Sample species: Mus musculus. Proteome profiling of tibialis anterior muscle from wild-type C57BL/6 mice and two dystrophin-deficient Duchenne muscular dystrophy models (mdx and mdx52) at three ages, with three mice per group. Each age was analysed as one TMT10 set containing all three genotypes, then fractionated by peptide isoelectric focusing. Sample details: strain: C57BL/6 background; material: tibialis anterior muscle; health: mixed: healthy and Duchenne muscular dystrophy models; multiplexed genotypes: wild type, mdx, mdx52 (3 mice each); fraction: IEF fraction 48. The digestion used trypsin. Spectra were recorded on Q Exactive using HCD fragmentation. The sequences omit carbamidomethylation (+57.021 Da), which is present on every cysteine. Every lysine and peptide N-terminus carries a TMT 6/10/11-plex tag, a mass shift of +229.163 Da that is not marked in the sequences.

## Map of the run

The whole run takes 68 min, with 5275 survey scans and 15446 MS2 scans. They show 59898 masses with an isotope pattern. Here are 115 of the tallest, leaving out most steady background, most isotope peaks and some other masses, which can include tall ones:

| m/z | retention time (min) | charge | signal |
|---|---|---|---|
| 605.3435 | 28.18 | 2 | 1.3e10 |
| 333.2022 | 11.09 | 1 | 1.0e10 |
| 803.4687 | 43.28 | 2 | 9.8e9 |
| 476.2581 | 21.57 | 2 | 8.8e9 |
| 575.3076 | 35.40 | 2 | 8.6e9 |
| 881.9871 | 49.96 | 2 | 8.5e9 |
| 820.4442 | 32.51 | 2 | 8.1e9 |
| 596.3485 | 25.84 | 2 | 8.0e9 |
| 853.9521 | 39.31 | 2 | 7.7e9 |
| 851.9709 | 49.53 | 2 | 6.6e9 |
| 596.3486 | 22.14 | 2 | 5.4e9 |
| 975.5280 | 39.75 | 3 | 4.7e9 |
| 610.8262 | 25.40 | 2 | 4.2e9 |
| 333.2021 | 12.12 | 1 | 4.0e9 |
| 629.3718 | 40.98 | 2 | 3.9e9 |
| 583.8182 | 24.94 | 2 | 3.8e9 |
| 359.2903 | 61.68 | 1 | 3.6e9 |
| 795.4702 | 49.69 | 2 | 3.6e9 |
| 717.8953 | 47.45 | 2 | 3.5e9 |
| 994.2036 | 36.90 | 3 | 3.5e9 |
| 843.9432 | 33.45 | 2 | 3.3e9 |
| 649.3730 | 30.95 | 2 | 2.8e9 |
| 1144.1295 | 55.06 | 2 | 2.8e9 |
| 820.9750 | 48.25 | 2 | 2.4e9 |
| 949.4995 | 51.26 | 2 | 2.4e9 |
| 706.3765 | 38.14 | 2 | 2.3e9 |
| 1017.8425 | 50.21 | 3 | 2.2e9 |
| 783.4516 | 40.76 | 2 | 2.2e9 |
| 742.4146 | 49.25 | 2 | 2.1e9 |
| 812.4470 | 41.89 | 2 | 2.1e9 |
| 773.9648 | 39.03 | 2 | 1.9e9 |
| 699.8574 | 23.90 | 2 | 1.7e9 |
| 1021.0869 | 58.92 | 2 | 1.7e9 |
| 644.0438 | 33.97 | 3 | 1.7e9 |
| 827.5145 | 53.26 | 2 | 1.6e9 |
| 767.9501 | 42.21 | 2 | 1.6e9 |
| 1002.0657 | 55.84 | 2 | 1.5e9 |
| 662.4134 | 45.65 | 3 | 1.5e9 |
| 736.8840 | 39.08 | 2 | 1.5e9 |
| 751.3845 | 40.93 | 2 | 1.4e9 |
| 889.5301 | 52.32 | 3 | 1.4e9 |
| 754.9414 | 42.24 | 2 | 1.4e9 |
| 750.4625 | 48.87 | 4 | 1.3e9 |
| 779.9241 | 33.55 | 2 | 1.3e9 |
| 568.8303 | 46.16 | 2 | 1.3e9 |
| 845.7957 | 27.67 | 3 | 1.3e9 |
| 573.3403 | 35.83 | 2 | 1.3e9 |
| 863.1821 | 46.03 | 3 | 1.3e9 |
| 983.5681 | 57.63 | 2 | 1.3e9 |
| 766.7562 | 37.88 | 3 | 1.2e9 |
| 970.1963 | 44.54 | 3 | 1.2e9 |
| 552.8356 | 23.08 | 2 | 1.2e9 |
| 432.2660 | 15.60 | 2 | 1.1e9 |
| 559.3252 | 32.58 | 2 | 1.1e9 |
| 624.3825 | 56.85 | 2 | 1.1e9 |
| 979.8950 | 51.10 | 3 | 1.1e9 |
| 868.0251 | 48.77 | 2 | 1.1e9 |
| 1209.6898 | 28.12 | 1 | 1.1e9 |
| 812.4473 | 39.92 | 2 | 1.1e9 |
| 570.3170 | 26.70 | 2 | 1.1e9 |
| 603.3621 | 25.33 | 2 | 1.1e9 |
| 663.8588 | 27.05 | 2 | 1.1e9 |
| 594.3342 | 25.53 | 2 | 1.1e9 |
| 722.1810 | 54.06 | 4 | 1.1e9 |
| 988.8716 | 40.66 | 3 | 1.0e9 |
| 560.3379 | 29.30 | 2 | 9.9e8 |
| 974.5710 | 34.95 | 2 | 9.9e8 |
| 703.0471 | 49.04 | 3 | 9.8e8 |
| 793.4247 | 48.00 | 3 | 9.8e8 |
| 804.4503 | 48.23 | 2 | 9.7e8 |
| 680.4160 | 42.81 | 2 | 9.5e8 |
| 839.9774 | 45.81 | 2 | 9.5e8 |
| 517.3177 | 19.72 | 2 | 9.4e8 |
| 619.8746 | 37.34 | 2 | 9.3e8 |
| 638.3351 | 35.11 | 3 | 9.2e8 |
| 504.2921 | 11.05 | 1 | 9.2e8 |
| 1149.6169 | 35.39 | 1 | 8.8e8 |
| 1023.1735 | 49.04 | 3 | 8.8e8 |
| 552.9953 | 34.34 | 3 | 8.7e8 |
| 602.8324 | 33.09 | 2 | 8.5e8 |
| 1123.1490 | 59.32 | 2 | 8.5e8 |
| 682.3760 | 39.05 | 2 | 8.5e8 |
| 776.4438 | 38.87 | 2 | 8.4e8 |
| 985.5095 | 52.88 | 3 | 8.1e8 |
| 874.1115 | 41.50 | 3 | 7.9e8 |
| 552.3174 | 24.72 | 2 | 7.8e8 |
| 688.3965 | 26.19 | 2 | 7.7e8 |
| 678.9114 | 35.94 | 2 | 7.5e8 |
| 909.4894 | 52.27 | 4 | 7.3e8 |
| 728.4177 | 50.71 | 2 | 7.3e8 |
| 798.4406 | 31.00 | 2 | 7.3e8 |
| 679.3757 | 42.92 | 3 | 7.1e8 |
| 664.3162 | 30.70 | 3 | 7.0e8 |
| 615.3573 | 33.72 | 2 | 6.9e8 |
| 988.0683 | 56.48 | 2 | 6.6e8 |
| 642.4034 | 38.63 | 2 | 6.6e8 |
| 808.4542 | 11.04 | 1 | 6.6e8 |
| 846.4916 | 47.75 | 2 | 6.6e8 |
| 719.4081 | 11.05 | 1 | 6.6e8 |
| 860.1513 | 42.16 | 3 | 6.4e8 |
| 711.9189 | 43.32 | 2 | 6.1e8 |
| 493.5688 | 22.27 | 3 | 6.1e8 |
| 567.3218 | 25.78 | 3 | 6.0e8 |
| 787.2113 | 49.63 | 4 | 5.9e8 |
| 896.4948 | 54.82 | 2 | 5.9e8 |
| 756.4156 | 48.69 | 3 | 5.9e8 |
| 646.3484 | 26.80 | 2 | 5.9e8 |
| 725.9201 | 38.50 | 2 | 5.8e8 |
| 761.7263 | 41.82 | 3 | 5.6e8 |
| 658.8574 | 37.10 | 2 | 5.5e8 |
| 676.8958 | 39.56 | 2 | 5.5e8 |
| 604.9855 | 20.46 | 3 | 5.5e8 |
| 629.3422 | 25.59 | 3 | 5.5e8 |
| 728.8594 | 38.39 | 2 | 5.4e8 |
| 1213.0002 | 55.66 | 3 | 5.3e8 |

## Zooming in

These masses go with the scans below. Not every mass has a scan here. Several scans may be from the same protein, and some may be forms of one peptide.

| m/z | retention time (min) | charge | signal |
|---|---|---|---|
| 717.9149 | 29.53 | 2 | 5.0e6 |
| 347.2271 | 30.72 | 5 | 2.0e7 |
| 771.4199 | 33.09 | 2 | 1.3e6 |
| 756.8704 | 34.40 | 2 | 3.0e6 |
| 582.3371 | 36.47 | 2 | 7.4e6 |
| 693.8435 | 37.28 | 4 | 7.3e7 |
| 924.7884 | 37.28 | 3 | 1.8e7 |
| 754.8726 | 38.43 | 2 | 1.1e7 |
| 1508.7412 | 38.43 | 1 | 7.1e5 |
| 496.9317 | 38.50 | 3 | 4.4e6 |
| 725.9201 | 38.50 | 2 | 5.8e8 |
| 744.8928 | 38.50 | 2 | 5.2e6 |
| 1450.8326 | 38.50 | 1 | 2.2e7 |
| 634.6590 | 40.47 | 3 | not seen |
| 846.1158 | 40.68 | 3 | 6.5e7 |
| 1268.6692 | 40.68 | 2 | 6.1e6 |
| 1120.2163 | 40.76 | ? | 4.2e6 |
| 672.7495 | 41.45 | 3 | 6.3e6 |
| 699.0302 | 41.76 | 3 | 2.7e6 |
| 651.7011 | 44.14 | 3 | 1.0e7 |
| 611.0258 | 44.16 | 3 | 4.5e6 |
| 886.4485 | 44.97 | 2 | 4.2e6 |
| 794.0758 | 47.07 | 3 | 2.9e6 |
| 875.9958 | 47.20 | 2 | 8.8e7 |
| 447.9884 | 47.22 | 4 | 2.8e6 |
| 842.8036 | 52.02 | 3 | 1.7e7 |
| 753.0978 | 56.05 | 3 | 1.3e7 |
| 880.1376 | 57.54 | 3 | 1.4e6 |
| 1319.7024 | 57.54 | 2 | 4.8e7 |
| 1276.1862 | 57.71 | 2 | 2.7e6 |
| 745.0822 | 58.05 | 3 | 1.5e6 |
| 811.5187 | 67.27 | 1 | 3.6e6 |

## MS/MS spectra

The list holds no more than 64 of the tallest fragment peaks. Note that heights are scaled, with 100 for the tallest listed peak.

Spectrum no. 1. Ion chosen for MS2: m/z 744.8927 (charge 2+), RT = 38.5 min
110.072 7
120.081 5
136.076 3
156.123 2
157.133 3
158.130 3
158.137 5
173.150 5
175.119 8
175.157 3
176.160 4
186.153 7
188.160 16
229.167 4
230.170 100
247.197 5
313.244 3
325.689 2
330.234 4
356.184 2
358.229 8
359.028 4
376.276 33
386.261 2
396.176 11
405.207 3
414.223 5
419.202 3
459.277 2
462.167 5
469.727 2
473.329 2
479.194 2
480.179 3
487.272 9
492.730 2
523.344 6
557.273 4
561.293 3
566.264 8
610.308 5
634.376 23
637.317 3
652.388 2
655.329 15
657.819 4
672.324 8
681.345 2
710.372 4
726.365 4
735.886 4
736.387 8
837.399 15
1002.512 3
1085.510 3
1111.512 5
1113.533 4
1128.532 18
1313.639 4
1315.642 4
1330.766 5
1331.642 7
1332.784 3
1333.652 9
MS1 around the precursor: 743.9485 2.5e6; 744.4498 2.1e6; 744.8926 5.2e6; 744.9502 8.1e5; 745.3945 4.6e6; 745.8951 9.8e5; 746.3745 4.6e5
Labelled peaks: no ion series assigned
Peptide: no peptide assigned

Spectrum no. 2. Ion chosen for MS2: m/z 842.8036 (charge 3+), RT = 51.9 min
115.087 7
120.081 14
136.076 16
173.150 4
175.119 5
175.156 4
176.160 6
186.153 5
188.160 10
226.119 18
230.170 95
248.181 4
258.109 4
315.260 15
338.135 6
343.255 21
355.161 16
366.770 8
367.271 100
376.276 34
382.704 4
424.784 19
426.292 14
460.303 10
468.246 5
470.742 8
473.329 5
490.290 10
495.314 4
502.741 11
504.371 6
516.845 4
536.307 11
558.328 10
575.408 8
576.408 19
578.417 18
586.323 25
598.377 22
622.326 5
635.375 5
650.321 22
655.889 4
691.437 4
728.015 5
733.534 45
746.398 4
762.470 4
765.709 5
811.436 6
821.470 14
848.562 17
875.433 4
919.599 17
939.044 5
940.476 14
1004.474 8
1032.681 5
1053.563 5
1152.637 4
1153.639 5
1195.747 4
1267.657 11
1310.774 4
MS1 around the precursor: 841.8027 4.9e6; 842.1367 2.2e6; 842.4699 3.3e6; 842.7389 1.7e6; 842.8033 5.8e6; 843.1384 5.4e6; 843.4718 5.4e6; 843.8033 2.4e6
Labelled peaks:
* 376.276 = y1+ +K
* 733.534 = y2+ +K
* 367.271 = y2++
* 848.562 = y3+ +D
* 424.784 = y3++
* 919.599 = y4+ +A
* 460.303 = y4++
* 1032.681 = y5+ +I
* 516.845 = y5++
* 1195.747 = y6+ +Y
* 598.377 = y6++
* 1310.774 = y7+ +D
* 655.889 = y7++
* 939.044 = y12++
* 343.255 = b1+ +L
* 490.290 = b2+ +M[Oxidation]
* 650.321 = b3+ +C
* 875.433 = b5+ +PQ
* 1004.474 = b6+ +E
* 426.292 = b2-CH4SO+
* 586.323 = b3-CH4SO+
* 811.436 = b5-CH4SO+
* 940.476 = b6-CH4SO+
* 1053.563 = b7-CH4SO+
* 1152.637 = b8-CH4SO+
* 1267.657 = b9-CH4SO+
* 315.260 = a1+
* 622.326 = a3+
* 821.470 = prec-CH4SO+++
* 226.119 = PQ internal
* 258.109 = QE internal
* 355.161 = PQE internal
* 468.246 = PQEI internal
* 136.076 = imm Y
* 230.170 = whole tag
* 1153.639 = b8-CH4SO+ isotope
Peptide: LM[Oxidation]CPQEIVDYIADKK (0.99)
Protein: Acyl carrier protein, mitochondrial (Ndufab1, Q9CR21)

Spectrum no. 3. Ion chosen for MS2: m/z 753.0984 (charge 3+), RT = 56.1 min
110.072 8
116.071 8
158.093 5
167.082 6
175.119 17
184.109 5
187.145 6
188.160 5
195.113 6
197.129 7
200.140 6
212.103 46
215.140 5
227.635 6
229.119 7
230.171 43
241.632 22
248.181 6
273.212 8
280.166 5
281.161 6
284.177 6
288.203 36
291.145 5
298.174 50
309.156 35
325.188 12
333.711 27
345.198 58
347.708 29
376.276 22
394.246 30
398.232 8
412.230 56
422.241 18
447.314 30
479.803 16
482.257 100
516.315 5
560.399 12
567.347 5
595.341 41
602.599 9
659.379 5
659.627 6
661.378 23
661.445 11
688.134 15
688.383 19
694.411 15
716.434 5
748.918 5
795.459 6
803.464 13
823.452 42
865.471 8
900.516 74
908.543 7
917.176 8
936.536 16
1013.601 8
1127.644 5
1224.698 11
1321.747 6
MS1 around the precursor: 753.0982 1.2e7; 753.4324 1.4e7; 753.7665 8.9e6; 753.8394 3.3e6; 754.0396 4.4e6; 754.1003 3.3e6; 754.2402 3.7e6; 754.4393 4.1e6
Labelled peaks:
* 175.119 = y1+ +R
* 288.203 = y2+ +L
* 516.315 = y4+ +VE
* 716.434 = y6+ +SL
* 803.464 = y7+ +S
* 900.516 = y8+ +P
* 1013.601 = y9+ +L
* 1127.644 = y10+ +N
* 1224.698 = y11+ +P
* 1321.747 = y12+ +P
* 661.378 = y12++
* 345.198 = b1+ +D
* 482.257 = b2+ +H
* 241.632 = b2++
* 595.341 = b3+ +L
* 298.174 = b3++
* 694.411 = b4+ +V
* 347.708 = b4++
* 823.452 = b5+ +E
* 412.230 = b5++
* 936.536 = b6+ +I
* 158.093 = y1-NH3+
* 567.347 = a3+
* 795.459 = a5+
* 908.543 = a6+
* 184.109 = PN-CO internal
* 195.113 = PP internal
* 212.103 = PN internal
* 229.119 = VE internal
* 309.156 = PPN internal
* 325.188 = PNL internal
* 422.241 = IPPN internal
* 110.072 = imm H
* 230.171 = whole tag
Peptide: DHLVEIPPNLPSSLVELR (0.99)
Protein: Biglycan (Bgn, P28653) (or a close relative)

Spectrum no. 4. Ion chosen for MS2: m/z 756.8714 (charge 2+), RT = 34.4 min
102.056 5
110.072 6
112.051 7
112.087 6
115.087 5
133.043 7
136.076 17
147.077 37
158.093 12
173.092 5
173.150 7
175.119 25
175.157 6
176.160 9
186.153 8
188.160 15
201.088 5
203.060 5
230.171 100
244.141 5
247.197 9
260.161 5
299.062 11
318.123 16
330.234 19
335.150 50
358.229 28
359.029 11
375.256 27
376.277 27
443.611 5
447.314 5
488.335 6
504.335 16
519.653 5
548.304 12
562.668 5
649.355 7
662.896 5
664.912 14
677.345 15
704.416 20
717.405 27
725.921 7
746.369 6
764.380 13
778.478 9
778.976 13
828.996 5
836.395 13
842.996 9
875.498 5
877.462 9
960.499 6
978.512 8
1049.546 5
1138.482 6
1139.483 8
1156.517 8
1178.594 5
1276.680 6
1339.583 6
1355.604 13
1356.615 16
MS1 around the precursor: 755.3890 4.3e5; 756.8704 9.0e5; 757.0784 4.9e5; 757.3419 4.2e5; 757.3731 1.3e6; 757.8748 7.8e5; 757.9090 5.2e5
Labelled peaks:
* 175.119 = y1+ +R
* 335.150 = y2+ +C
* 836.395 = y7+
* 358.229 = b1+ +Q
* 548.304 = b2+ +W[Trp->Kynurenin]
* 677.345 = b3+ +E
* 764.380 = b4+ +S
* 877.462 = b5+ +L
* 978.512 = b6+ +T
* 1049.546 = b7+ +A
* 1178.594 = b8+ +E
* 158.093 = y1-NH3+
* 318.123 = y2-NH3+
* 1138.482 = y9-NH3+
* 746.369 = b4-H2O+
* 960.499 = b6-H2O+
* 330.234 = a1+
* 649.355 = a3+
* 102.056 = imm E
* 112.087 = imm R-NH3
* 133.043 = imm C(cam)
* 230.171 = whole tag
* 1139.483 = y9-NH3+ isotope
Peptide: QW[Trp->Kynurenin]ESLTAECR (0.90)
Protein: Proteasome adapter and scaffold protein ECM29 (Ecpas, Q6PDI5)

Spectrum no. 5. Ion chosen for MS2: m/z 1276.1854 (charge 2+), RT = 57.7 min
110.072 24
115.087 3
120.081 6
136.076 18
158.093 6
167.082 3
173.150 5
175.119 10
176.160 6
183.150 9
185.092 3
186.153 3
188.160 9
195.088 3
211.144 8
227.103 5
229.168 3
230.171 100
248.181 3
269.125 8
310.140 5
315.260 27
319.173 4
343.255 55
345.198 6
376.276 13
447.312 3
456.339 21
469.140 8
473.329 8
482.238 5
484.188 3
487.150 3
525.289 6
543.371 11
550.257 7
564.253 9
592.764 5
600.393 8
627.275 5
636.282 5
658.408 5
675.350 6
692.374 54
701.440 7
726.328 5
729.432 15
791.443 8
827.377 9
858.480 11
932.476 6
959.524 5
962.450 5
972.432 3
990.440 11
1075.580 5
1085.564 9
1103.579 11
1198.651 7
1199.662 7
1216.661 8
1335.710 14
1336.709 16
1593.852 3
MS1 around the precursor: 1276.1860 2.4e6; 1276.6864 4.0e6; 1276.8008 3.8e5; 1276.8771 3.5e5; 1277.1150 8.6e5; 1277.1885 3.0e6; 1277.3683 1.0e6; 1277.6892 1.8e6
Labelled peaks:
* 175.119 = y1+ +R
* 319.173 = y3+ +SG
* 482.238 = y4+ +Y
* 692.374 = y6+ +PI
* 791.443 = y7+ +V
* 1335.710 = y12+
* 343.255 = b1+ +L
* 456.339 = b2+ +L
* 543.371 = b3+ +S
* 600.393 = b4+ +G
* 729.432 = b5+ +E
* 858.480 = b6+ +E
* 959.524 = b7+ +T
* 1103.579 = b9+ +GS
* 1216.661 = b10+ +L
* 158.093 = y1-NH3+
* 675.350 = y6-NH3+
* 1085.564 = b9-H2O+
* 1198.651 = b10-H2O+
* 315.260 = a1+
* 701.440 = a5+
* 1075.580 = a9+
* 183.150 = LP-CO internal
* 211.144 = LP internal
* 269.125 = PGN internal
* 136.076 = imm Y
* 230.171 = whole tag
* 1199.662 = b10-H2O+ isotope
* 1336.709 = y12+ isotope
Peptide: LLSGEETGSLPGNYLVPIYSGR (0.99)
Protein: Myomesin-1 (Myom1, Q62234)

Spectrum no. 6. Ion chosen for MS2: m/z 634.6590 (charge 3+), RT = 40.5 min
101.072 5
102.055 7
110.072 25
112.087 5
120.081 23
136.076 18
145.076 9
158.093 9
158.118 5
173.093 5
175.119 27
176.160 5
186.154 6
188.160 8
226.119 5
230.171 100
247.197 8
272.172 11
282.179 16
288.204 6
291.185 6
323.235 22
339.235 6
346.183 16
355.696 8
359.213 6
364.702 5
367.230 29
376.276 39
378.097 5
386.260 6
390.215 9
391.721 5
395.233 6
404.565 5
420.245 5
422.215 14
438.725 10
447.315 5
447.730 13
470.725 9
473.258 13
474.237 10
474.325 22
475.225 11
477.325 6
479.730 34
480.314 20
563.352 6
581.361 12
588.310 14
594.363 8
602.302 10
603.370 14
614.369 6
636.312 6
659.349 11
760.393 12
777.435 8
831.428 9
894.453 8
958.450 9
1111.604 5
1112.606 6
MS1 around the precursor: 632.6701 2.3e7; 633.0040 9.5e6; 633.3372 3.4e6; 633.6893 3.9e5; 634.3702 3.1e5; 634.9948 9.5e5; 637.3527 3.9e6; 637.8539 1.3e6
Labelled peaks:
* 175.119 = y1+ +R
* 346.183 = y3+ +GN
* 475.225 = y4+ +E
* 588.310 = y5+ +L
* 659.349 = y6+ +A
* 760.393 = y7+ +T
* 831.428 = y8+ +A
* 367.230 = b1+ +H
* 480.314 = b2+ +L
* 581.361 = b3+ +T
* 291.185 = b3++
* 364.702 = b4++ +M[Oxidation]
* 422.215 = b5++ +D
* 958.450 = b6+ +D
* 479.730 = b6++
* 158.093 = y1-NH3+
* 563.352 = b3-H2O+
* 282.179 = b3-H2O++
* 355.696 = b4-H2O++
* 894.453 = b6-CH4SO+
* 470.725 = b6-H2O++
* 339.235 = a1+
* 378.097 = M[Oxidation]DD internal
* 102.055 = imm E
* 110.072 = imm H
* 112.087 = imm R-NH3
* 230.171 = whole tag
Peptide: HLTM[Oxidation]DDLATALEGNR (0.99)
Protein: Branched-chain-amino-acid aminotransferase, cytosolic (Bcat1, P24288)

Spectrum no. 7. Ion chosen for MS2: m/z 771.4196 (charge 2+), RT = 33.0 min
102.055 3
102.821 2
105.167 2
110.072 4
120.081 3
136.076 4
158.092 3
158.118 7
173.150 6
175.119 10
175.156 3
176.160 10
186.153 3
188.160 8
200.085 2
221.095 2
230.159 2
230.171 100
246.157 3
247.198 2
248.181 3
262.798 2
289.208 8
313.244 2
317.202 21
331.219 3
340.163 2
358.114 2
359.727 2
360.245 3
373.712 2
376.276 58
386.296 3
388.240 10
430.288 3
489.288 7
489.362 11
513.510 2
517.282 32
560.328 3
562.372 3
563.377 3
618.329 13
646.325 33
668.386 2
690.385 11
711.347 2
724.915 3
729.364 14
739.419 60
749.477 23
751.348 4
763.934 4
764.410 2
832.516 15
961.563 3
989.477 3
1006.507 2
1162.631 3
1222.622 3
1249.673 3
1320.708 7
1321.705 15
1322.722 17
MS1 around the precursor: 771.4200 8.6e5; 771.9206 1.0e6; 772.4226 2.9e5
Labelled peaks:
* 376.276 = y1+ +K
* 489.362 = y2+ +L
* 749.477 = y4+ +PY
* 317.202 = b1+ +S
* 388.240 = b2+ +A
* 517.282 = b3+ +E
* 646.325 = b4+ +E
* 832.516 = y5-CH4SO+
* 961.563 = y6-CH4SO+
* 729.364 = b5-CH4SO+
* 989.477 = b7-CH4SO+
* 289.208 = a1+
* 360.245 = a2+
* 489.288 = a3+
* 618.329 = a4+
* 739.419 = prec-CH4SO++
* 102.055 = imm E
* 136.076 = imm Y
* 230.171 = whole tag
Peptide: SAEEM[Oxidation]PYLK (0.99)
Protein: 6-phosphofructo-2-kinase/fructose-2, 6-biphosphatase 3 splice variant 2 (Pfkfb3, A7UAK5)

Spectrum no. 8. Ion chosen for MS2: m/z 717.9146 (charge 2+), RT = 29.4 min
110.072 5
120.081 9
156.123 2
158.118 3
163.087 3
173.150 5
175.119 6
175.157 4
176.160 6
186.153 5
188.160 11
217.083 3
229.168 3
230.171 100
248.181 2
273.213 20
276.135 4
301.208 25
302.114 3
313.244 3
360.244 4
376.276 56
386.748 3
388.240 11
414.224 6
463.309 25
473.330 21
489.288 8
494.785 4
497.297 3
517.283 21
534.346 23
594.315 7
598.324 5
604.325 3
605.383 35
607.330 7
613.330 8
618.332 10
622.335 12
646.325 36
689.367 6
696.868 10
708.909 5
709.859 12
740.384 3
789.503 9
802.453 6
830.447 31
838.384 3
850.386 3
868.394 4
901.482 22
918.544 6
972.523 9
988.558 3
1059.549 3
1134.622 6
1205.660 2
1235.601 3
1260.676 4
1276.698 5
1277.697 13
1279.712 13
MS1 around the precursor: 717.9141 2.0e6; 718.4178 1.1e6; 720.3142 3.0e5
Labelled peaks:
* 376.276 = y1+ +K
* 463.309 = y2+ +S
* 534.346 = y3+ +A
* 605.383 = y4+ +A
* 789.503 = y6+ +AI
* 918.544 = y7+ +E
* 1134.622 = y9+ +SE
* 301.208 = b1+ +A
* 388.240 = b2+ +S
* 517.283 = b3+ +E
* 646.325 = b4+ +E
* 830.447 = b6+ +AI
* 901.482 = b7+ +A
* 972.523 = b8+ +A
* 1059.549 = b9+ +S
* 273.213 = a1+
* 360.244 = a2+
* 489.288 = a3+
* 618.332 = a4+
* 802.453 = a6+
* 708.909 = prec-H2O++
* 217.083 = SE internal
* 230.171 = whole tag
Peptide: ASEEAIAASK (0.99)
Protein: Myomesin-1 (Myom1, Q62234)

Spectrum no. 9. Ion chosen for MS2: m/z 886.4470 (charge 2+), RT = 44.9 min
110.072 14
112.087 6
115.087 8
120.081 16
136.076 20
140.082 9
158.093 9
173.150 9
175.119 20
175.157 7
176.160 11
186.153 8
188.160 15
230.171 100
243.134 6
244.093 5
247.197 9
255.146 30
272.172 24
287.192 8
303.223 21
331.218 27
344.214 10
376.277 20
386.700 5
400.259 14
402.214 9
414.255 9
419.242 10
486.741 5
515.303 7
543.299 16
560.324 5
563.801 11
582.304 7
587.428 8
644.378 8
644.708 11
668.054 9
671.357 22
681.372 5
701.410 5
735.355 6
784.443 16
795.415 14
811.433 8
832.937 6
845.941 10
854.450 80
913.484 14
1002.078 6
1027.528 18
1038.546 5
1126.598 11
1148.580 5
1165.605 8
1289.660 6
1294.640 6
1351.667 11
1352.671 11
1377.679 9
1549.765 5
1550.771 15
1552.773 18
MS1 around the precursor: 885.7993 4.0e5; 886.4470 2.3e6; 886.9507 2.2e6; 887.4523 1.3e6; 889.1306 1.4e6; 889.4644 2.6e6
Labelled peaks:
* 175.119 = y1+ +R
* 272.172 = y2+ +P
* 419.242 = y3+ +F
* 582.304 = y4+ +Y
* 681.372 = y5+ +V
* 795.415 = y6+ +N
* 1165.605 = y9+ +QLE
* 1294.640 = y10+ +E
* 331.218 = b1+ +T
* 735.355 = b4+ +M[Oxidation]EQ
* 158.093 = y1-NH3+
* 255.146 = y2-NH3+
* 402.214 = y3-NH3+
* 1148.580 = y9-NH3+
* 1377.679 = y11-CH4SO+
* 414.255 = b2-CH4SO+
* 543.299 = b3-CH4SO+
* 671.357 = b4-CH4SO+
* 784.443 = b5-CH4SO+
* 913.484 = b6-CH4SO+
* 1027.528 = b7-CH4SO+
* 1126.598 = b8-CH4SO+
* 1289.660 = b9-CH4SO+
* 303.223 = a1+
* 854.450 = prec-CH4SO++
* 112.087 = imm R-NH3
* 120.081 = imm F
* 136.076 = imm Y
* 230.171 = whole tag
Peptide: TM[Oxidation]EQLENVYFPR (0.99)
Protein: Exocyst complex component 6 (Exoc6, Q8R313)

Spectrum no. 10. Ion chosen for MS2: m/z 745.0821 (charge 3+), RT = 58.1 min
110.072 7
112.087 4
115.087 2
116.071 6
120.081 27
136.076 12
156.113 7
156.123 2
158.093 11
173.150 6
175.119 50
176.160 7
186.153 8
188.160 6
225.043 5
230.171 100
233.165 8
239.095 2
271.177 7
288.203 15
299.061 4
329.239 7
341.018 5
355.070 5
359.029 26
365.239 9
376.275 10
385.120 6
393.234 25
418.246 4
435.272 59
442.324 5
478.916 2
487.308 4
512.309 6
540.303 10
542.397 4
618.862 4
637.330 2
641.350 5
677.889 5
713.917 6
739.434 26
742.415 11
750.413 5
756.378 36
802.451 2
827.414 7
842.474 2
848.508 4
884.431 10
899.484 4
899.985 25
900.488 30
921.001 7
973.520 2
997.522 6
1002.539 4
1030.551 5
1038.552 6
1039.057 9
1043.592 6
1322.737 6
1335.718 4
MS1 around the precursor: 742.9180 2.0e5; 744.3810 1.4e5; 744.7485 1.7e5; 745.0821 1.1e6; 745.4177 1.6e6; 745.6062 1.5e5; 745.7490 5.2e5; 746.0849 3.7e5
Labelled peaks:
* 175.119 = y1+ +R
* 288.203 = y2+ +L
* 435.272 = y3+ +F
* 637.330 = y5+ +SD
* 750.413 = y6+ +L
* 618.862 = y8++ +KE
* 739.434 = y11++ +AGL
* 921.001 = y14++ +FTD
* 393.234 = b1+ +Y
* 540.303 = b2+ +F
* 641.350 = b3+ +T
* 756.378 = b4+ +D
* 827.414 = b5+ +A
* 884.431 = b6+ +G
* 997.522 = b7+ +L
* 677.889 = b8++ +K
* 742.415 = b9++ +E
* 842.474 = b11++ +LS
* 899.985 = b12++ +D
* 973.520 = b13++ +F
* 158.093 = y1-NH3+
* 271.177 = y2-NH3+
* 418.246 = y3-NH3+
* 365.239 = a1+
* 512.309 = a2+
* 487.308 = KE internal
* 112.087 = imm R-NH3
* 120.081 = imm F
* 136.076 = imm Y
* 230.171 = whole tag
* 900.488 = b12++ isotope
Peptide: YFTDAGLKELSDFLR (0.99)
Protein: eIF5-mimic protein 1 (Bzw2, Q91VK1)

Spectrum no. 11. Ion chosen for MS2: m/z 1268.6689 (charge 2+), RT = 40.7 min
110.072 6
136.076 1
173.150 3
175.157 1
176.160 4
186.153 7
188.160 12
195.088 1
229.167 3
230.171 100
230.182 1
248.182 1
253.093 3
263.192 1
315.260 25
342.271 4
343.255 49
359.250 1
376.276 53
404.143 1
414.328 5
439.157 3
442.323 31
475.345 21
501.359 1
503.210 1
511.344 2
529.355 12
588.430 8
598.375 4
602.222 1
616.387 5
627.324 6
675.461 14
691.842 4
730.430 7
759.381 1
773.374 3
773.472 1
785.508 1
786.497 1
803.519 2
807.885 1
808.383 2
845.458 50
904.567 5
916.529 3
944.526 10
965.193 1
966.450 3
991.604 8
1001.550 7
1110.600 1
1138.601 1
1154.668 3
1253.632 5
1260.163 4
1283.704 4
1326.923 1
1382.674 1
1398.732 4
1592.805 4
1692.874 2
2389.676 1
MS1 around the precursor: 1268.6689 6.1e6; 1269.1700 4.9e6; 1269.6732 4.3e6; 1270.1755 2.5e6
Labelled peaks:
* 376.276 = y1+ +K
* 475.345 = y2+ +V
* 588.430 = y3+ +L
* 675.461 = y4+ +S
* 803.519 = y5+ +Q
* 904.567 = y6+ +T
* 991.604 = y7+ +S
* 1154.668 = y8+ +Y
* 1283.704 = y9+ +E
* 1398.732 = y10+ +D
* 1592.805 = y12+ +GH
* 343.255 = b1+ +I
* 442.323 = b2+ +V
* 529.355 = b3+ +S
* 616.387 = b4+ +S
* 730.430 = b5+ +N
* 845.458 = b6+ +D
* 944.526 = b7+ +V
* 1001.550 = b8+ +G
* 1138.601 = b9+ +H
* 1253.632 = b10+ +D
* 627.324 = b10++
* 1382.674 = b11+ +E
* 691.842 = b11++
* 773.374 = b12++ +Y
* 359.250 = y1-NH3+
* 785.508 = y5-H2O+
* 786.497 = y5-NH3+
* 511.344 = b3-H2O+
* 598.375 = b4-H2O+
* 807.885 = b13-H2O++
* 808.383 = b13-NH3++
* 966.450 = b16-NH3++
* 315.260 = a1+
* 414.328 = a2+
* 501.359 = a3+
* 916.529 = a7+
* 1260.163 = prec-NH3++
* 195.088 = GH internal
* 253.093 = HD internal
* 404.143 = SSND internal
* 439.157 = GHDE internal
* 110.072 = imm H
* 136.076 = imm Y
* 230.171 = whole tag
Peptide: IVSSNDVGHDEYSTQSLVK (0.99)
Protein: Spectrin beta chain, non-erythrocytic 1 (Sptbn1, Q62261)

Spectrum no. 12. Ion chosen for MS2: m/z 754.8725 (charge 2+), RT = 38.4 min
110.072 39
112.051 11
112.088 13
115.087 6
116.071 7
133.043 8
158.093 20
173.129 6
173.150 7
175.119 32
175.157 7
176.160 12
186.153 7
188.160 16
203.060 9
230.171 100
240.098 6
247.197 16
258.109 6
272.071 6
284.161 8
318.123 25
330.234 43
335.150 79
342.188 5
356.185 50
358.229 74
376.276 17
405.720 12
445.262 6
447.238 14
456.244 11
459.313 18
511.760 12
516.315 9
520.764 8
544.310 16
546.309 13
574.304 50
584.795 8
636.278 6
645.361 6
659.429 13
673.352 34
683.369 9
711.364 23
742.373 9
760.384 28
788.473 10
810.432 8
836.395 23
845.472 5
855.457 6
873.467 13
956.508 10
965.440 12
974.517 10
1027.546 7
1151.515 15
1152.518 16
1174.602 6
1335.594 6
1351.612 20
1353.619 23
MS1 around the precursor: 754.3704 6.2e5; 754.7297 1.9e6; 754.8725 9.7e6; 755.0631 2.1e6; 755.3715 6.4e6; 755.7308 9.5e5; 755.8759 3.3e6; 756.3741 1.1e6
Relative to scan 4, the neutral mass is about 4.00 Da lighter. Recurring here: scan 4's b1+, y1+, y2+ and y7+. Shifted by that mass: that scan's b2+ to 544.310, b3+ to 673.352, b4+ to 760.384, b5+ to 873.467, b6+ to 974.517.
Labelled peaks:
* 175.119 = y1+ +R
* 335.150 = y2+ +C
* 636.278 = y5+ +TAE
* 836.395 = y7+ +SL
* 965.440 = y8+ +E
* 1151.515 = y9+ +W
* 358.229 = b1+ +Q
* 544.310 = b2+ +W
* 673.352 = b3+ +E
* 760.384 = b4+ +S
* 873.467 = b5+ +L
* 974.517 = b6+ +T
* 1174.602 = b8+ +AE
* 158.093 = y1-NH3+
* 318.123 = y2-NH3+
* 742.373 = b4-H2O+
* 855.457 = b5-H2O+
* 956.508 = b6-H2O+
* 1027.546 = b7-H2O+
* 330.234 = a1+
* 516.315 = a2+
* 645.361 = a3+
* 845.472 = a5+
* 112.088 = imm R-NH3
* 133.043 = imm C(cam)
* 230.171 = whole tag
* 1152.518 = y9+ isotope
Peptide: QWESLTAECR (0.99)
Protein: Proteasome adapter and scaffold protein ECM29 (Ecpas, Q6PDI5)

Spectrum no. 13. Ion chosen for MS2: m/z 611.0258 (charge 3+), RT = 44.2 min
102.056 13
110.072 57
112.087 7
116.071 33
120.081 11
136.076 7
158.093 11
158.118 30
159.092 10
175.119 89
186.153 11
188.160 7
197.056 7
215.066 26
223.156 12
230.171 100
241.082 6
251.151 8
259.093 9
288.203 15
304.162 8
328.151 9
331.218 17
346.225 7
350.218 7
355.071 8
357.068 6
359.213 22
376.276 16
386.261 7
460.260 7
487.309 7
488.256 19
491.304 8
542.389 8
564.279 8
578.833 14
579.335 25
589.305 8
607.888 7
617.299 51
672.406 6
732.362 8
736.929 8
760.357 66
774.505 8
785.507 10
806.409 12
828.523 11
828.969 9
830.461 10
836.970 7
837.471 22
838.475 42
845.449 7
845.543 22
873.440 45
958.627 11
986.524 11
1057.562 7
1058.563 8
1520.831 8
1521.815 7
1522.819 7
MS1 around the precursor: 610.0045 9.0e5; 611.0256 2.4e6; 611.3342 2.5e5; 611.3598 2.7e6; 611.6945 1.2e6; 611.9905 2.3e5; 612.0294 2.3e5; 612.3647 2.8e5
Labelled peaks: no ion series assigned
Peptide: none found

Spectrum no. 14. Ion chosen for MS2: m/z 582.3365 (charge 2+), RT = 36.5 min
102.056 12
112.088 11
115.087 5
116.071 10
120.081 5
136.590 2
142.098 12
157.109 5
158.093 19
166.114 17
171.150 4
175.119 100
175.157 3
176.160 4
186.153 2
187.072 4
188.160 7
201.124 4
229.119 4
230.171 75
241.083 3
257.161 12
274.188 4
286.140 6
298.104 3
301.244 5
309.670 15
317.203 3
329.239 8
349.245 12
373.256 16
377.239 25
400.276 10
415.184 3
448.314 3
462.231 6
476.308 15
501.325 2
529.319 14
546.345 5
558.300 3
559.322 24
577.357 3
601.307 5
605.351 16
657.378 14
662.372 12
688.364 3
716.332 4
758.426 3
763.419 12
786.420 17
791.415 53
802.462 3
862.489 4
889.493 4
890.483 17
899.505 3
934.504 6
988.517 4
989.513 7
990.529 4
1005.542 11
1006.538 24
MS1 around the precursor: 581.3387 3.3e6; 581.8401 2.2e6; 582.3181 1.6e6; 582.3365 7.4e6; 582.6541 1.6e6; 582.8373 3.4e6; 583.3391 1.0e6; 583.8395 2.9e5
Labelled peaks:
* 175.119 = y1+ +R
* 274.188 = y2+ +V
* 373.256 = y3+ +V
* 559.322 = y5+ +GE
* 688.364 = y6+ +E
* 377.239 = b1+ +F
* 476.308 = b2+ +V
* 605.351 = b3+ +E
* 662.372 = b4+ +G
* 791.415 = b5+ +E
* 890.483 = b6+ +V
* 157.109 = y1-H2O+
* 158.093 = y1-NH3+
* 257.161 = y2-NH3+
* 349.245 = a1+
* 448.314 = a2+
* 577.357 = a3+
* 763.419 = a5+
* 862.489 = a6+
* 187.072 = EG internal
* 201.124 = VE-CO internal
* 229.119 = VE internal
* 286.140 = VEG internal
* 415.184 = VEGE internal
* 102.056 = imm E
* 112.088 = imm R-NH3
* 120.081 = imm F
* 230.171 = whole tag
Peptide: FVEGEVVR (0.99)
Protein: Delta(14)-sterol reductase LBR (Lbr, Q3U9G9)

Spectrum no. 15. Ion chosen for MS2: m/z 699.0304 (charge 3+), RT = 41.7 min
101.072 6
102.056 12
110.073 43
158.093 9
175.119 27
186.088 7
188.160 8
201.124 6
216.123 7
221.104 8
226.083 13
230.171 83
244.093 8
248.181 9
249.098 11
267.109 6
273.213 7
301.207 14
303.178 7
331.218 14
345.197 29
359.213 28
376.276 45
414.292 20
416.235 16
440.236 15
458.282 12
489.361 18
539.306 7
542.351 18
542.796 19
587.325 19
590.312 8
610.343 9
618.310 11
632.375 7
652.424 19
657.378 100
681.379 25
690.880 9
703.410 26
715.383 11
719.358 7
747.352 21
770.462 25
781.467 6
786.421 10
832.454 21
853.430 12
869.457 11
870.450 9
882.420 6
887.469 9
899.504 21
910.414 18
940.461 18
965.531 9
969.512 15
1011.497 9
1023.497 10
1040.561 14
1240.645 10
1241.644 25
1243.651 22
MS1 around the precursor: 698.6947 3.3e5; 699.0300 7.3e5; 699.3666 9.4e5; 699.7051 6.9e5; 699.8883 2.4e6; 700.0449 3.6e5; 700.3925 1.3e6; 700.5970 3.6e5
Labelled peaks:
* 175.119 = y1+ +R
* 303.178 = y2+ +Q
* 440.236 = y3+ +H
* 539.306 = y4+ +V
* 610.343 = y5+ +A
* 681.379 = y6+ +A
* 853.430 = y8+ +GD
* 940.461 = y9+ +S
* 1011.497 = y10+ +A
* 301.207 = b1+ +A
* 414.292 = b2+ +L
* 542.351 = b3+ +Q
* 657.378 = b4+ +D
* 770.462 = b5+ +L
* 899.504 = b6+ +E
* 158.093 = y1-NH3+
* 273.213 = a1+
* 244.093 = GDA internal
* 101.072 = imm Q
* 102.056 = imm E
* 110.073 = imm H
* 230.171 = whole tag
Peptide: ALQDLENAASGDAAVHQR (0.99)
Protein: Regulation of nuclear pre-mRNA domain-containing protein 1A (Rprd1a, Q8VDS4)

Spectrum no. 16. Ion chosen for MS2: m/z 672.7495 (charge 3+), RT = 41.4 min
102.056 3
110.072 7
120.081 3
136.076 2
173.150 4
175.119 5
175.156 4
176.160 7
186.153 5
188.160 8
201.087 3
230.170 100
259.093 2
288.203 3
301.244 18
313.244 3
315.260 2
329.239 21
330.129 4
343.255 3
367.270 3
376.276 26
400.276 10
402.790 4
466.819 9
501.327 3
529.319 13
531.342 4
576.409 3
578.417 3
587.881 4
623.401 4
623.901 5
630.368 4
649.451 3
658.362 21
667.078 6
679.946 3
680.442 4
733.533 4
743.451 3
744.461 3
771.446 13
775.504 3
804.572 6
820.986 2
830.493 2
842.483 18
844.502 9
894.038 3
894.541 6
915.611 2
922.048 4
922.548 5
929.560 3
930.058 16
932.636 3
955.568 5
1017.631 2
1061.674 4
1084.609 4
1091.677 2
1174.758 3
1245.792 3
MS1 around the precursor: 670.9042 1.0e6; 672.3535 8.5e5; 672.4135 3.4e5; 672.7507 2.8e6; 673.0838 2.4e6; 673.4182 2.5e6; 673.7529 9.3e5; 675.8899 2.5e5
Labelled peaks:
* 376.276 = y1+ +K
* 733.533 = y2+ +K
* 367.270 = y2++
* 804.572 = y3+ +A
* 402.790 = y3++
* 932.636 = y4+ +Q
* 466.819 = y4++
* 1061.674 = y5+ +E
* 531.342 = y5++
* 1174.758 = y6+ +L
* 587.881 = y6++
* 1245.792 = y7+ +A
* 623.401 = y7++
* 679.946 = y8++ +L
* 744.461 = y9++ +E
* 844.502 = y11++ +AE
* 329.239 = b1+ +V
* 400.276 = b2+ +A
* 529.319 = b3+ +E
* 658.362 = b4+ +E
* 771.446 = b5+ +L
* 842.483 = b6+ +A
* 955.568 = b7+ +L
* 1084.609 = b8+ +E
* 820.986 = b11++ +QAK
* 915.611 = y4-NH3+
* 301.244 = a1+
* 501.327 = a3+
* 630.368 = a4+
* 743.451 = a5+
* 667.078 = prec-NH3+++
* 201.087 = AE internal
* 259.093 = EE internal
* 330.129 = AEE internal
* 102.056 = imm E
* 230.170 = whole tag
* 623.901 = y7++ isotope
* 680.442 = y8++ isotope
Peptide: VAEELALEQAKK (0.99)
Protein: MICOS complex subunit Mic19 (Chchd3, Q9CRB9)

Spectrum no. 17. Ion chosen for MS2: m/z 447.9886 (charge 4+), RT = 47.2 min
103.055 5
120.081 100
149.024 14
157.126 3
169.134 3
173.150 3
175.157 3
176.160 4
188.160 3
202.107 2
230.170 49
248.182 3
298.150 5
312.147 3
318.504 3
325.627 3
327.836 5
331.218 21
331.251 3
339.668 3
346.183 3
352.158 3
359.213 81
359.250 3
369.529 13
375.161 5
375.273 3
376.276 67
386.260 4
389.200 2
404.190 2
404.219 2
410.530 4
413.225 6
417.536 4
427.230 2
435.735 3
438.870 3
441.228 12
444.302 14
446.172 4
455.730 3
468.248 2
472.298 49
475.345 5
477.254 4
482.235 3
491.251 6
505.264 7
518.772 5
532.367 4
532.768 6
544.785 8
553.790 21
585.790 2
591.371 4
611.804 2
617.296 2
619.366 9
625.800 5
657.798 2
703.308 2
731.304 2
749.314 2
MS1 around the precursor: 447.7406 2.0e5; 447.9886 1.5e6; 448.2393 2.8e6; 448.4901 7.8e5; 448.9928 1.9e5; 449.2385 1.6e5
Labelled peaks:
* 376.276 = y1+ +K
* 475.345 = y2+ +V
* 532.367 = y3+ +G
* 585.790 = y8++
* 359.213 = b1+ +E
* 472.298 = b2+ +L
* 619.366 = b3+ +F
* 359.250 = y1-NH3+
* 553.790 = y8-CH4SO++
* 331.218 = a1+
* 444.302 = a2+
* 591.371 = a3+
* 120.081 = imm F
* 230.170 = whole tag
Peptide: ELFPVQM[Oxidation]EGVK with a calcium ion in place of two protons (+37.947 Da); the site is not settled (0.80); alternatively ELFP[Oxidation]VQMEGVK + a calcium ion in place of two protons (+37.947 Da) (site open) (0.10)
Protein: Mitochondrial import receptor subunit TOM40 homolog (Tomm40, Q9QYA2)

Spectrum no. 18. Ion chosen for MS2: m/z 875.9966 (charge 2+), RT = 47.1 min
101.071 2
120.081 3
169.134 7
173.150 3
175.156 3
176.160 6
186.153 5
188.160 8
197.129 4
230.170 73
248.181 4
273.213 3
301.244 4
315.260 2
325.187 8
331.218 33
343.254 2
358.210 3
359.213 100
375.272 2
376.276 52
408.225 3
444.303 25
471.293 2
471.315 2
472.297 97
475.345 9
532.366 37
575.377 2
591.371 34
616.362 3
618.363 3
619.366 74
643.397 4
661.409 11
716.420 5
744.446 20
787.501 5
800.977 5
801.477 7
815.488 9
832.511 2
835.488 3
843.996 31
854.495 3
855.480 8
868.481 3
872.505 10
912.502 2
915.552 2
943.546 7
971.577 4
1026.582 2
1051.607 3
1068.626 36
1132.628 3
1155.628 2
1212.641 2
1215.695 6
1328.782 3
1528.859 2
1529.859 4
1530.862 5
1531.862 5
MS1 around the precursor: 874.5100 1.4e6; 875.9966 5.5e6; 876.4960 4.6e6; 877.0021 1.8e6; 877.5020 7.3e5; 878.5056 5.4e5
Labelled peaks:
* 376.276 = y1+ +K
* 475.345 = y2+ +V
* 532.366 = y3+ +G
* 661.409 = y4+ +E
* 1132.628 = y8+
* 359.213 = b1+ +E
* 472.297 = b2+ +L
* 619.366 = b3+ +F
* 716.420 = b4+ +P
* 815.488 = b5+ +V
* 943.546 = b6+ +Q
* 643.397 = y4-H2O+
* 744.446 = y5-CH4SO+
* 872.505 = y6-CH4SO+
* 971.577 = y7-CH4SO+
* 1068.626 = y8-CH4SO+
* 1215.695 = y9-CH4SO+
* 1328.782 = y10-CH4SO+
* 1026.582 = b7-CH4SO+
* 1155.628 = b8-CH4SO+
* 1212.641 = b9-CH4SO+
* 331.218 = a1+
* 444.303 = a2+
* 591.371 = a3+
* 915.552 = a6+
* 843.996 = prec-CH4SO++
* 169.134 = PV-CO internal
* 197.129 = PV internal
* 325.187 = PVQ internal
* 358.210 = LFP internal
* 101.071 = imm Q
* 120.081 = imm F
* 230.170 = whole tag
Peptide: ELFPVQM[Oxidation]EGVK (0.99)
Protein: Mitochondrial import receptor subunit TOM40 homolog (Tomm40, Q9QYA2)

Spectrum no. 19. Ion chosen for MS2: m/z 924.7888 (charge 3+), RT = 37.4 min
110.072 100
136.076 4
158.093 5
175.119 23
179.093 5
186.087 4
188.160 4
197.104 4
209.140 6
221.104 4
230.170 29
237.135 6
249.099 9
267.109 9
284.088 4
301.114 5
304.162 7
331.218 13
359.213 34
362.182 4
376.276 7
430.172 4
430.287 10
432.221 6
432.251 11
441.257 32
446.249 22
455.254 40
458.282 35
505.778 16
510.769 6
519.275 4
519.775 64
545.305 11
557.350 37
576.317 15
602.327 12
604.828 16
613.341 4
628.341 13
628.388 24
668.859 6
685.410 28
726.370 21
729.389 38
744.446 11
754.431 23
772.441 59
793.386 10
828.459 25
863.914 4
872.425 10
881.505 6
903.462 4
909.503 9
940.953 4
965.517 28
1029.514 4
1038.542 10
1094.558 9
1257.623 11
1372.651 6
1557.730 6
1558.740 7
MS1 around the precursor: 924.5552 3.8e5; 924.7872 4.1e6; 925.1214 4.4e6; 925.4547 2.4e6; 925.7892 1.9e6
Labelled peaks:
* 175.119 = y1+ +R
* 304.162 = y2+ +E
* 432.221 = y3+ +Q
* 545.305 = y4+ +L
* 793.386 = y6+ +TM[Oxidation]
* 1029.514 = y8+ +HV
* 359.213 = b1+ +E
* 458.282 = b2+ +V
* 557.350 = b3+ +V
* 628.388 = b4+ +A
* 685.410 = b5+ +G
* 772.441 = b6+ +S
* 909.503 = b7+ +H
* 455.254 = b7++
* 1038.542 = b8+ +E
* 519.775 = b8++
* 576.317 = b9++ +L
* 604.828 = b10++ +G
* 668.859 = b11++ +Q
* 726.370 = b12++ +D
* 872.425 = b14++ +YE
* 940.953 = b15++ +H
* 158.093 = y1-NH3+
* 628.341 = y5-CH4SO+
* 729.389 = y6-CH4SO+
* 828.459 = y7-CH4SO+
* 965.517 = y8-CH4SO+
* 1094.558 = y9-CH4SO+
* 1257.623 = y10-CH4SO+
* 1372.651 = y11-CH4SO+
* 1557.730 = y13-CH4SO+
* 754.431 = b6-H2O+
* 446.249 = b7-H2O++
* 510.769 = b8-H2O++
* 863.914 = b14-NH3++
* 331.218 = a1+
* 430.287 = a2+
* 744.446 = a6+
* 881.505 = a7+
* 903.462 = prec-CH4SO+++
* 186.087 = GQ internal
* 209.140 = HV-CO internal
* 237.135 = HV internal
* 249.099 = HE-H2O internal
* 267.109 = HE internal
* 301.114 = GQD internal
* 430.172 = YEH internal
* 110.072 = imm H
* 136.076 = imm Y
* 230.170 = whole tag
* 1558.740 = y13-CH4SO+ isotope
Peptide: EVVAGSHELGQDYEHVTM[Oxidation]LQER (0.99)
Protein: Spectrin beta chain, non-erythrocytic 1 (Sptbn1, Q62261)

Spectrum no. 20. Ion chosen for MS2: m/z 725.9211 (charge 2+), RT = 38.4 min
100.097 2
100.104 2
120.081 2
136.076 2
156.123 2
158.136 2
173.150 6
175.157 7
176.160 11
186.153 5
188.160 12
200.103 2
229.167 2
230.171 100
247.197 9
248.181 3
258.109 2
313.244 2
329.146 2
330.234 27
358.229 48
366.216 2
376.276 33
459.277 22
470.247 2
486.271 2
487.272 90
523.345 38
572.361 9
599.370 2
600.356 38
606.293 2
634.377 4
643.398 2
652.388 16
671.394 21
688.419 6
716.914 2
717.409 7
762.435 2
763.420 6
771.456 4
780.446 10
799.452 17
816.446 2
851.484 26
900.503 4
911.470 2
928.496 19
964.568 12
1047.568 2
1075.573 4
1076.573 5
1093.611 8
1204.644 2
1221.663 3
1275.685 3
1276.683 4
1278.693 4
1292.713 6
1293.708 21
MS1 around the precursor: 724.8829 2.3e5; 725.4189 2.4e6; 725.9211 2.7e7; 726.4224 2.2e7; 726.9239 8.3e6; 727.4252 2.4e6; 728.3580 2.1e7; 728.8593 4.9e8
Labelled peaks:
* 376.276 = y1+ +K
* 523.345 = y2+ +F
* 652.388 = y3+ +E
* 780.446 = y4+ +Q
* 851.484 = y5+ +A
* 964.568 = y6+ +I
* 1093.611 = y7+ +E
* 358.229 = b1+ +Q
* 487.272 = b2+ +E
* 600.356 = b3+ +I
* 671.394 = b4+ +A
* 799.452 = b5+ +Q
* 928.496 = b6+ +E
* 1075.573 = b7+ +F
* 634.377 = y3-H2O+
* 762.435 = y4-H2O+
* 763.420 = y4-NH3+
* 470.247 = b2-NH3+
* 911.470 = b6-NH3+
* 330.234 = a1+
* 459.277 = a2+
* 572.361 = a3+
* 643.398 = a4+
* 771.456 = a5+
* 900.503 = a6+
* 1047.568 = a7+
* 716.914 = prec-H2O++
* 717.409 = prec-NH3++
* 200.103 = AQ internal
* 258.109 = QE internal
* 329.146 = AQE internal
* 120.081 = imm F
* 230.171 = whole tag
* 1076.573 = b7+ isotope
Peptide: QEIAQEFK (0.99)
Protein: Annexin A5 (Anxa5, P48036)

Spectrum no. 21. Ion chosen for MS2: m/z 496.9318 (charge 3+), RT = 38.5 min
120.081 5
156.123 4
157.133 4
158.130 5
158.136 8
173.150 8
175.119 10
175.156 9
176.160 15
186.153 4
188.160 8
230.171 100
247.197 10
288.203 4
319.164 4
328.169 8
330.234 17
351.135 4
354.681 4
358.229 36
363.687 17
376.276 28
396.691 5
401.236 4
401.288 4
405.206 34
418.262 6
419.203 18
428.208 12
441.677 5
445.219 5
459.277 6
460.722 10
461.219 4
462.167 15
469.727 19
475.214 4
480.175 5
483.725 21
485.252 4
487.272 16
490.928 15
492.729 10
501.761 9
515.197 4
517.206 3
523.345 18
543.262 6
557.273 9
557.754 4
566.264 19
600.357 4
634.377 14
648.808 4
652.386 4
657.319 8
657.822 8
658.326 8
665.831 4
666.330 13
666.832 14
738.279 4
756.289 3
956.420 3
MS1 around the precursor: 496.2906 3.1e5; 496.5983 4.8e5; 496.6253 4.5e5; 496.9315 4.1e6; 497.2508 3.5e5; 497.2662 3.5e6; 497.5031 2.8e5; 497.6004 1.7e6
Labelled peaks: no ion series assigned
Peptide: unassigned

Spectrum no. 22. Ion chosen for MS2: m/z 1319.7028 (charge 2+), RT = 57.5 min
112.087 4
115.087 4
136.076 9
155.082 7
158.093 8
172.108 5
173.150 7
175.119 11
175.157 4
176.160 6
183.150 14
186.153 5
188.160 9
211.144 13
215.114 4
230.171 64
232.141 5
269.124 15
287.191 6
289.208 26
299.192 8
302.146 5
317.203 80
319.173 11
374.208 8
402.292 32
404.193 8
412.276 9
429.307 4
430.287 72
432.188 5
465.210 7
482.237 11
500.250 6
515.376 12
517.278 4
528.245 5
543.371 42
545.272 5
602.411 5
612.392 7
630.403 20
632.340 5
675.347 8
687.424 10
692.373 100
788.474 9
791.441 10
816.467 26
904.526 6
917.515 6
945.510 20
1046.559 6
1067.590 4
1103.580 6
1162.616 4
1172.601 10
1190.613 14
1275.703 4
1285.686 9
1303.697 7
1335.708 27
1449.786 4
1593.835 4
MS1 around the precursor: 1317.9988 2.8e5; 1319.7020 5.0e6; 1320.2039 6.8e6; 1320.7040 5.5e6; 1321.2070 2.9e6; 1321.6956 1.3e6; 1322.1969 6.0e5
Against scan 5, this peptide measures about 87.03 Da heavier. The peaks in common include scan 5's y1+, y3+, y4+, y6+, y7+ and y12+. Moved by the same mass: that scan's b1+ to 430.287 (b2+ here), b2+ to 543.371 (b3+ here), b3+ to 630.403 (b4+ here), b4+ to 687.424 (b5+ here), b5+ to 816.467 (b6+ here).
Labelled peaks:
* 175.119 = y1+ +R
* 232.141 = y2+ +G
* 319.173 = y3+ +S
* 482.237 = y4+ +Y
* 692.373 = y6+ +PI
* 791.441 = y7+ +V
* 904.526 = y8+ +L
* 1067.590 = y9+ +Y
* 1335.708 = y12+ +PGN
* 317.203 = b1+ +S
* 430.287 = b2+ +L
* 543.371 = b3+ +L
* 630.403 = b4+ +S
* 687.424 = b5+ +G
* 816.467 = b6+ +E
* 945.510 = b7+ +E
* 1046.559 = b8+ +T
* 1103.580 = b9+ +G
* 1190.613 = b10+ +S
* 1303.697 = b11+ +L
* 158.093 = y1-NH3+
* 215.114 = y2-NH3+
* 302.146 = y3-NH3+
* 465.210 = y4-NH3+
* 675.347 = y6-NH3+
* 412.276 = b2-H2O+
* 612.392 = b4-H2O+
* 1172.601 = b10-H2O+
* 1285.686 = b11-H2O+
* 289.208 = a1+
* 402.292 = a2+
* 515.376 = a3+
* 602.411 = a4+
* 788.474 = a6+
* 917.515 = a7+
* 1162.616 = a10+
* 1275.703 = a11+
* 155.082 = PG internal
* 183.150 = LP-CO internal
* 211.144 = LP internal
* 269.124 = PGN internal
* 374.208 = PIY internal
* 432.188 = PGNY internal
* 545.272 = PGNYL internal
* 112.087 = imm R-NH3
* 136.076 = imm Y
* 230.171 = whole tag
Peptide: SLLSGEETGSLPGNYLVPIYSGR (0.99)
Protein: Myomesin-1 (Myom1, Q62234)

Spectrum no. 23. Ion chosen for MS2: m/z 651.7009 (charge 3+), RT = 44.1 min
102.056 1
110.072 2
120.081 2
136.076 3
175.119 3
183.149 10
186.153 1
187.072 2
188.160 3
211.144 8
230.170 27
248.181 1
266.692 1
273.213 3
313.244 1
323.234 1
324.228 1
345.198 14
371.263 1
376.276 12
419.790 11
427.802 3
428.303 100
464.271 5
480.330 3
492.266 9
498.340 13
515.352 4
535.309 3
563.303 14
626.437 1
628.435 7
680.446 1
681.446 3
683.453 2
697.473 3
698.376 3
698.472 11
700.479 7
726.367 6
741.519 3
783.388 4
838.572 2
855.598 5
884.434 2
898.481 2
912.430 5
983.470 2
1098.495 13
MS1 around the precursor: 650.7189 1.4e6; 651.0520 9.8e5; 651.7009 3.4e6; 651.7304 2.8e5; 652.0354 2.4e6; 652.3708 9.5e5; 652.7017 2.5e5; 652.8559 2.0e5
Labelled peaks:
* 376.276 = y1+ +K
* 266.692 = y2++ +R
* 323.234 = y3++ +I
* 855.598 = y5+ +PL
* 428.303 = y5++
* 345.198 = b1+ +D
* 492.266 = b2+ +F
* 563.303 = b3+ +A
* 726.367 = b4+ +Y
* 783.388 = b5+ +G
* 912.430 = b6+ +E
* 983.470 = b7+ +A
* 1098.495 = b8+ +D
* 515.352 = y2-NH3+
* 628.435 = y3-NH3+
* 741.519 = y4-NH3+
* 371.263 = y4-NH3++
* 838.572 = y5-NH3+
* 419.790 = y5-NH3++
* 464.271 = a2+
* 535.309 = a3+
* 698.376 = a4+
* 884.434 = a6+
* 183.149 = PL-CO internal
* 187.072 = GE internal
* 211.144 = PL internal
* 324.228 = PLI internal
* 480.330 = PLIR internal
* 102.056 = imm E
* 120.081 = imm F
* 136.076 = imm Y
* 230.170 = whole tag
Peptide: DFAYGEADPLIRK (0.99)
Protein: Tubulin--tyrosine ligase-like protein 12 (Ttll12, Q3UDE2)

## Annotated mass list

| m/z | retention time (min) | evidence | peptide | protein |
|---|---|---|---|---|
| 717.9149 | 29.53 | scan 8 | ASEEAIAASK | Myom1 |
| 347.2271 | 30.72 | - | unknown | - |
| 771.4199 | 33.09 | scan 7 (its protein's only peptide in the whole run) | SAEEM[Oxidation]PYLK | Pfkfb3 (rests on one peptide) |
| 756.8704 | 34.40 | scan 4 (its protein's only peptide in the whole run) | QW[Trp->Kynurenin]ESLTAECR | Ecpas (rests on one peptide) |
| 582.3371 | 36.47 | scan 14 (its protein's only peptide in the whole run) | FVEGEVVR | Lbr (rests on one peptide) |
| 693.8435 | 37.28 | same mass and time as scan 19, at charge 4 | EVVAGSHELGQDYEHVTM[Oxidation]LQER | Sptbn1 |
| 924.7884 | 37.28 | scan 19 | EVVAGSHELGQDYEHVTM[Oxidation]LQER | Sptbn1 |
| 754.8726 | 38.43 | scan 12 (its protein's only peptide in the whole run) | QWESLTAECR | Ecpas (rests on one peptide) |
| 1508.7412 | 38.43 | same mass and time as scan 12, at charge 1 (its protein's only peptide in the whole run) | QWESLTAECR | Ecpas (rests on one peptide) |
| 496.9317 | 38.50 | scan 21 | unknown | - |
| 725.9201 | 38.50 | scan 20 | QEIAQEFK | Anxa5 |
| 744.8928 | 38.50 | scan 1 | unknown | - |
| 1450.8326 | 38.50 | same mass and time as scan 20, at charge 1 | QEIAQEFK | Anxa5 |
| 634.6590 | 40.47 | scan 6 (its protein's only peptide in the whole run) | HLTM[Oxidation]DDLATALEGNR | Bcat1 (rests on one peptide) |
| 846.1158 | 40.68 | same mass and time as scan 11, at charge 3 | IVSSNDVGHDEYSTQSLVK | Sptbn1 |
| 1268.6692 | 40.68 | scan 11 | IVSSNDVGHDEYSTQSLVK | Sptbn1 |
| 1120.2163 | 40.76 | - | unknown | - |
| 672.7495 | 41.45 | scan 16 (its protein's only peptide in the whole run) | VAEELALEQAKK | Chchd3 (rests on one peptide) |
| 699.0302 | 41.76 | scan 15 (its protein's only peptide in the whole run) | ALQDLENAASGDAAVHQR | Rprd1a (rests on one peptide) |
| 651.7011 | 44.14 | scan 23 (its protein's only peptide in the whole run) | DFAYGEADPLIRK | Ttll12 (rests on one peptide) |
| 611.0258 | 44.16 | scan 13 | unknown | - |
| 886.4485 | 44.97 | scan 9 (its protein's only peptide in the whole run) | TM[Oxidation]EQLENVYFPR | Exoc6 (rests on one peptide) |
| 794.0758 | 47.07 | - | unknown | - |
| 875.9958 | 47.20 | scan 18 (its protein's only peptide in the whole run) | ELFPVQM[Oxidation]EGVK | Tomm40 (rests on one peptide) |
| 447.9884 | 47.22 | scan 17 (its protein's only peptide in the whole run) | ELFPVQM[Oxidation]EGVK, carrying a calcium ion in place of two protons (+37.947 Da) at an undetermined site (site uncertain) | Tomm40 (rests on one peptide) |
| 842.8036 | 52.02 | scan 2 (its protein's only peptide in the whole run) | LM[Oxidation]CPQEIVDYIADKK | Ndufab1 (rests on one peptide) |
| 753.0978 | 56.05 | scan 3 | DHLVEIPPNLPSSLVELR | Bgn (or a close relative) |
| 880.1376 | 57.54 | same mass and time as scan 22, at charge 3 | SLLSGEETGSLPGNYLVPIYSGR | Myom1 |
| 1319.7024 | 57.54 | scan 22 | SLLSGEETGSLPGNYLVPIYSGR | Myom1 |
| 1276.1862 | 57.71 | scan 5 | LLSGEETGSLPGNYLVPIYSGR | Myom1 |
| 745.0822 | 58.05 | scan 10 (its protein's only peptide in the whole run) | YFTDAGLKELSDFLR | Bzw2 (rests on one peptide) |
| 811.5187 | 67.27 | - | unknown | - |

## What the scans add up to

- Scans 5, 8 and 22: 3 peptides of Myomesin-1 (Myom1, Q62234). These scans cover residues 133-155 and 184-193 of its 1667 residues.
- Scans 11 and 19: 2 peptides of Spectrin beta chain, non-erythrocytic 1 (Sptbn1, Q62261). These scans cover residues 766-784 and 1718-1739 of its 2363 residues.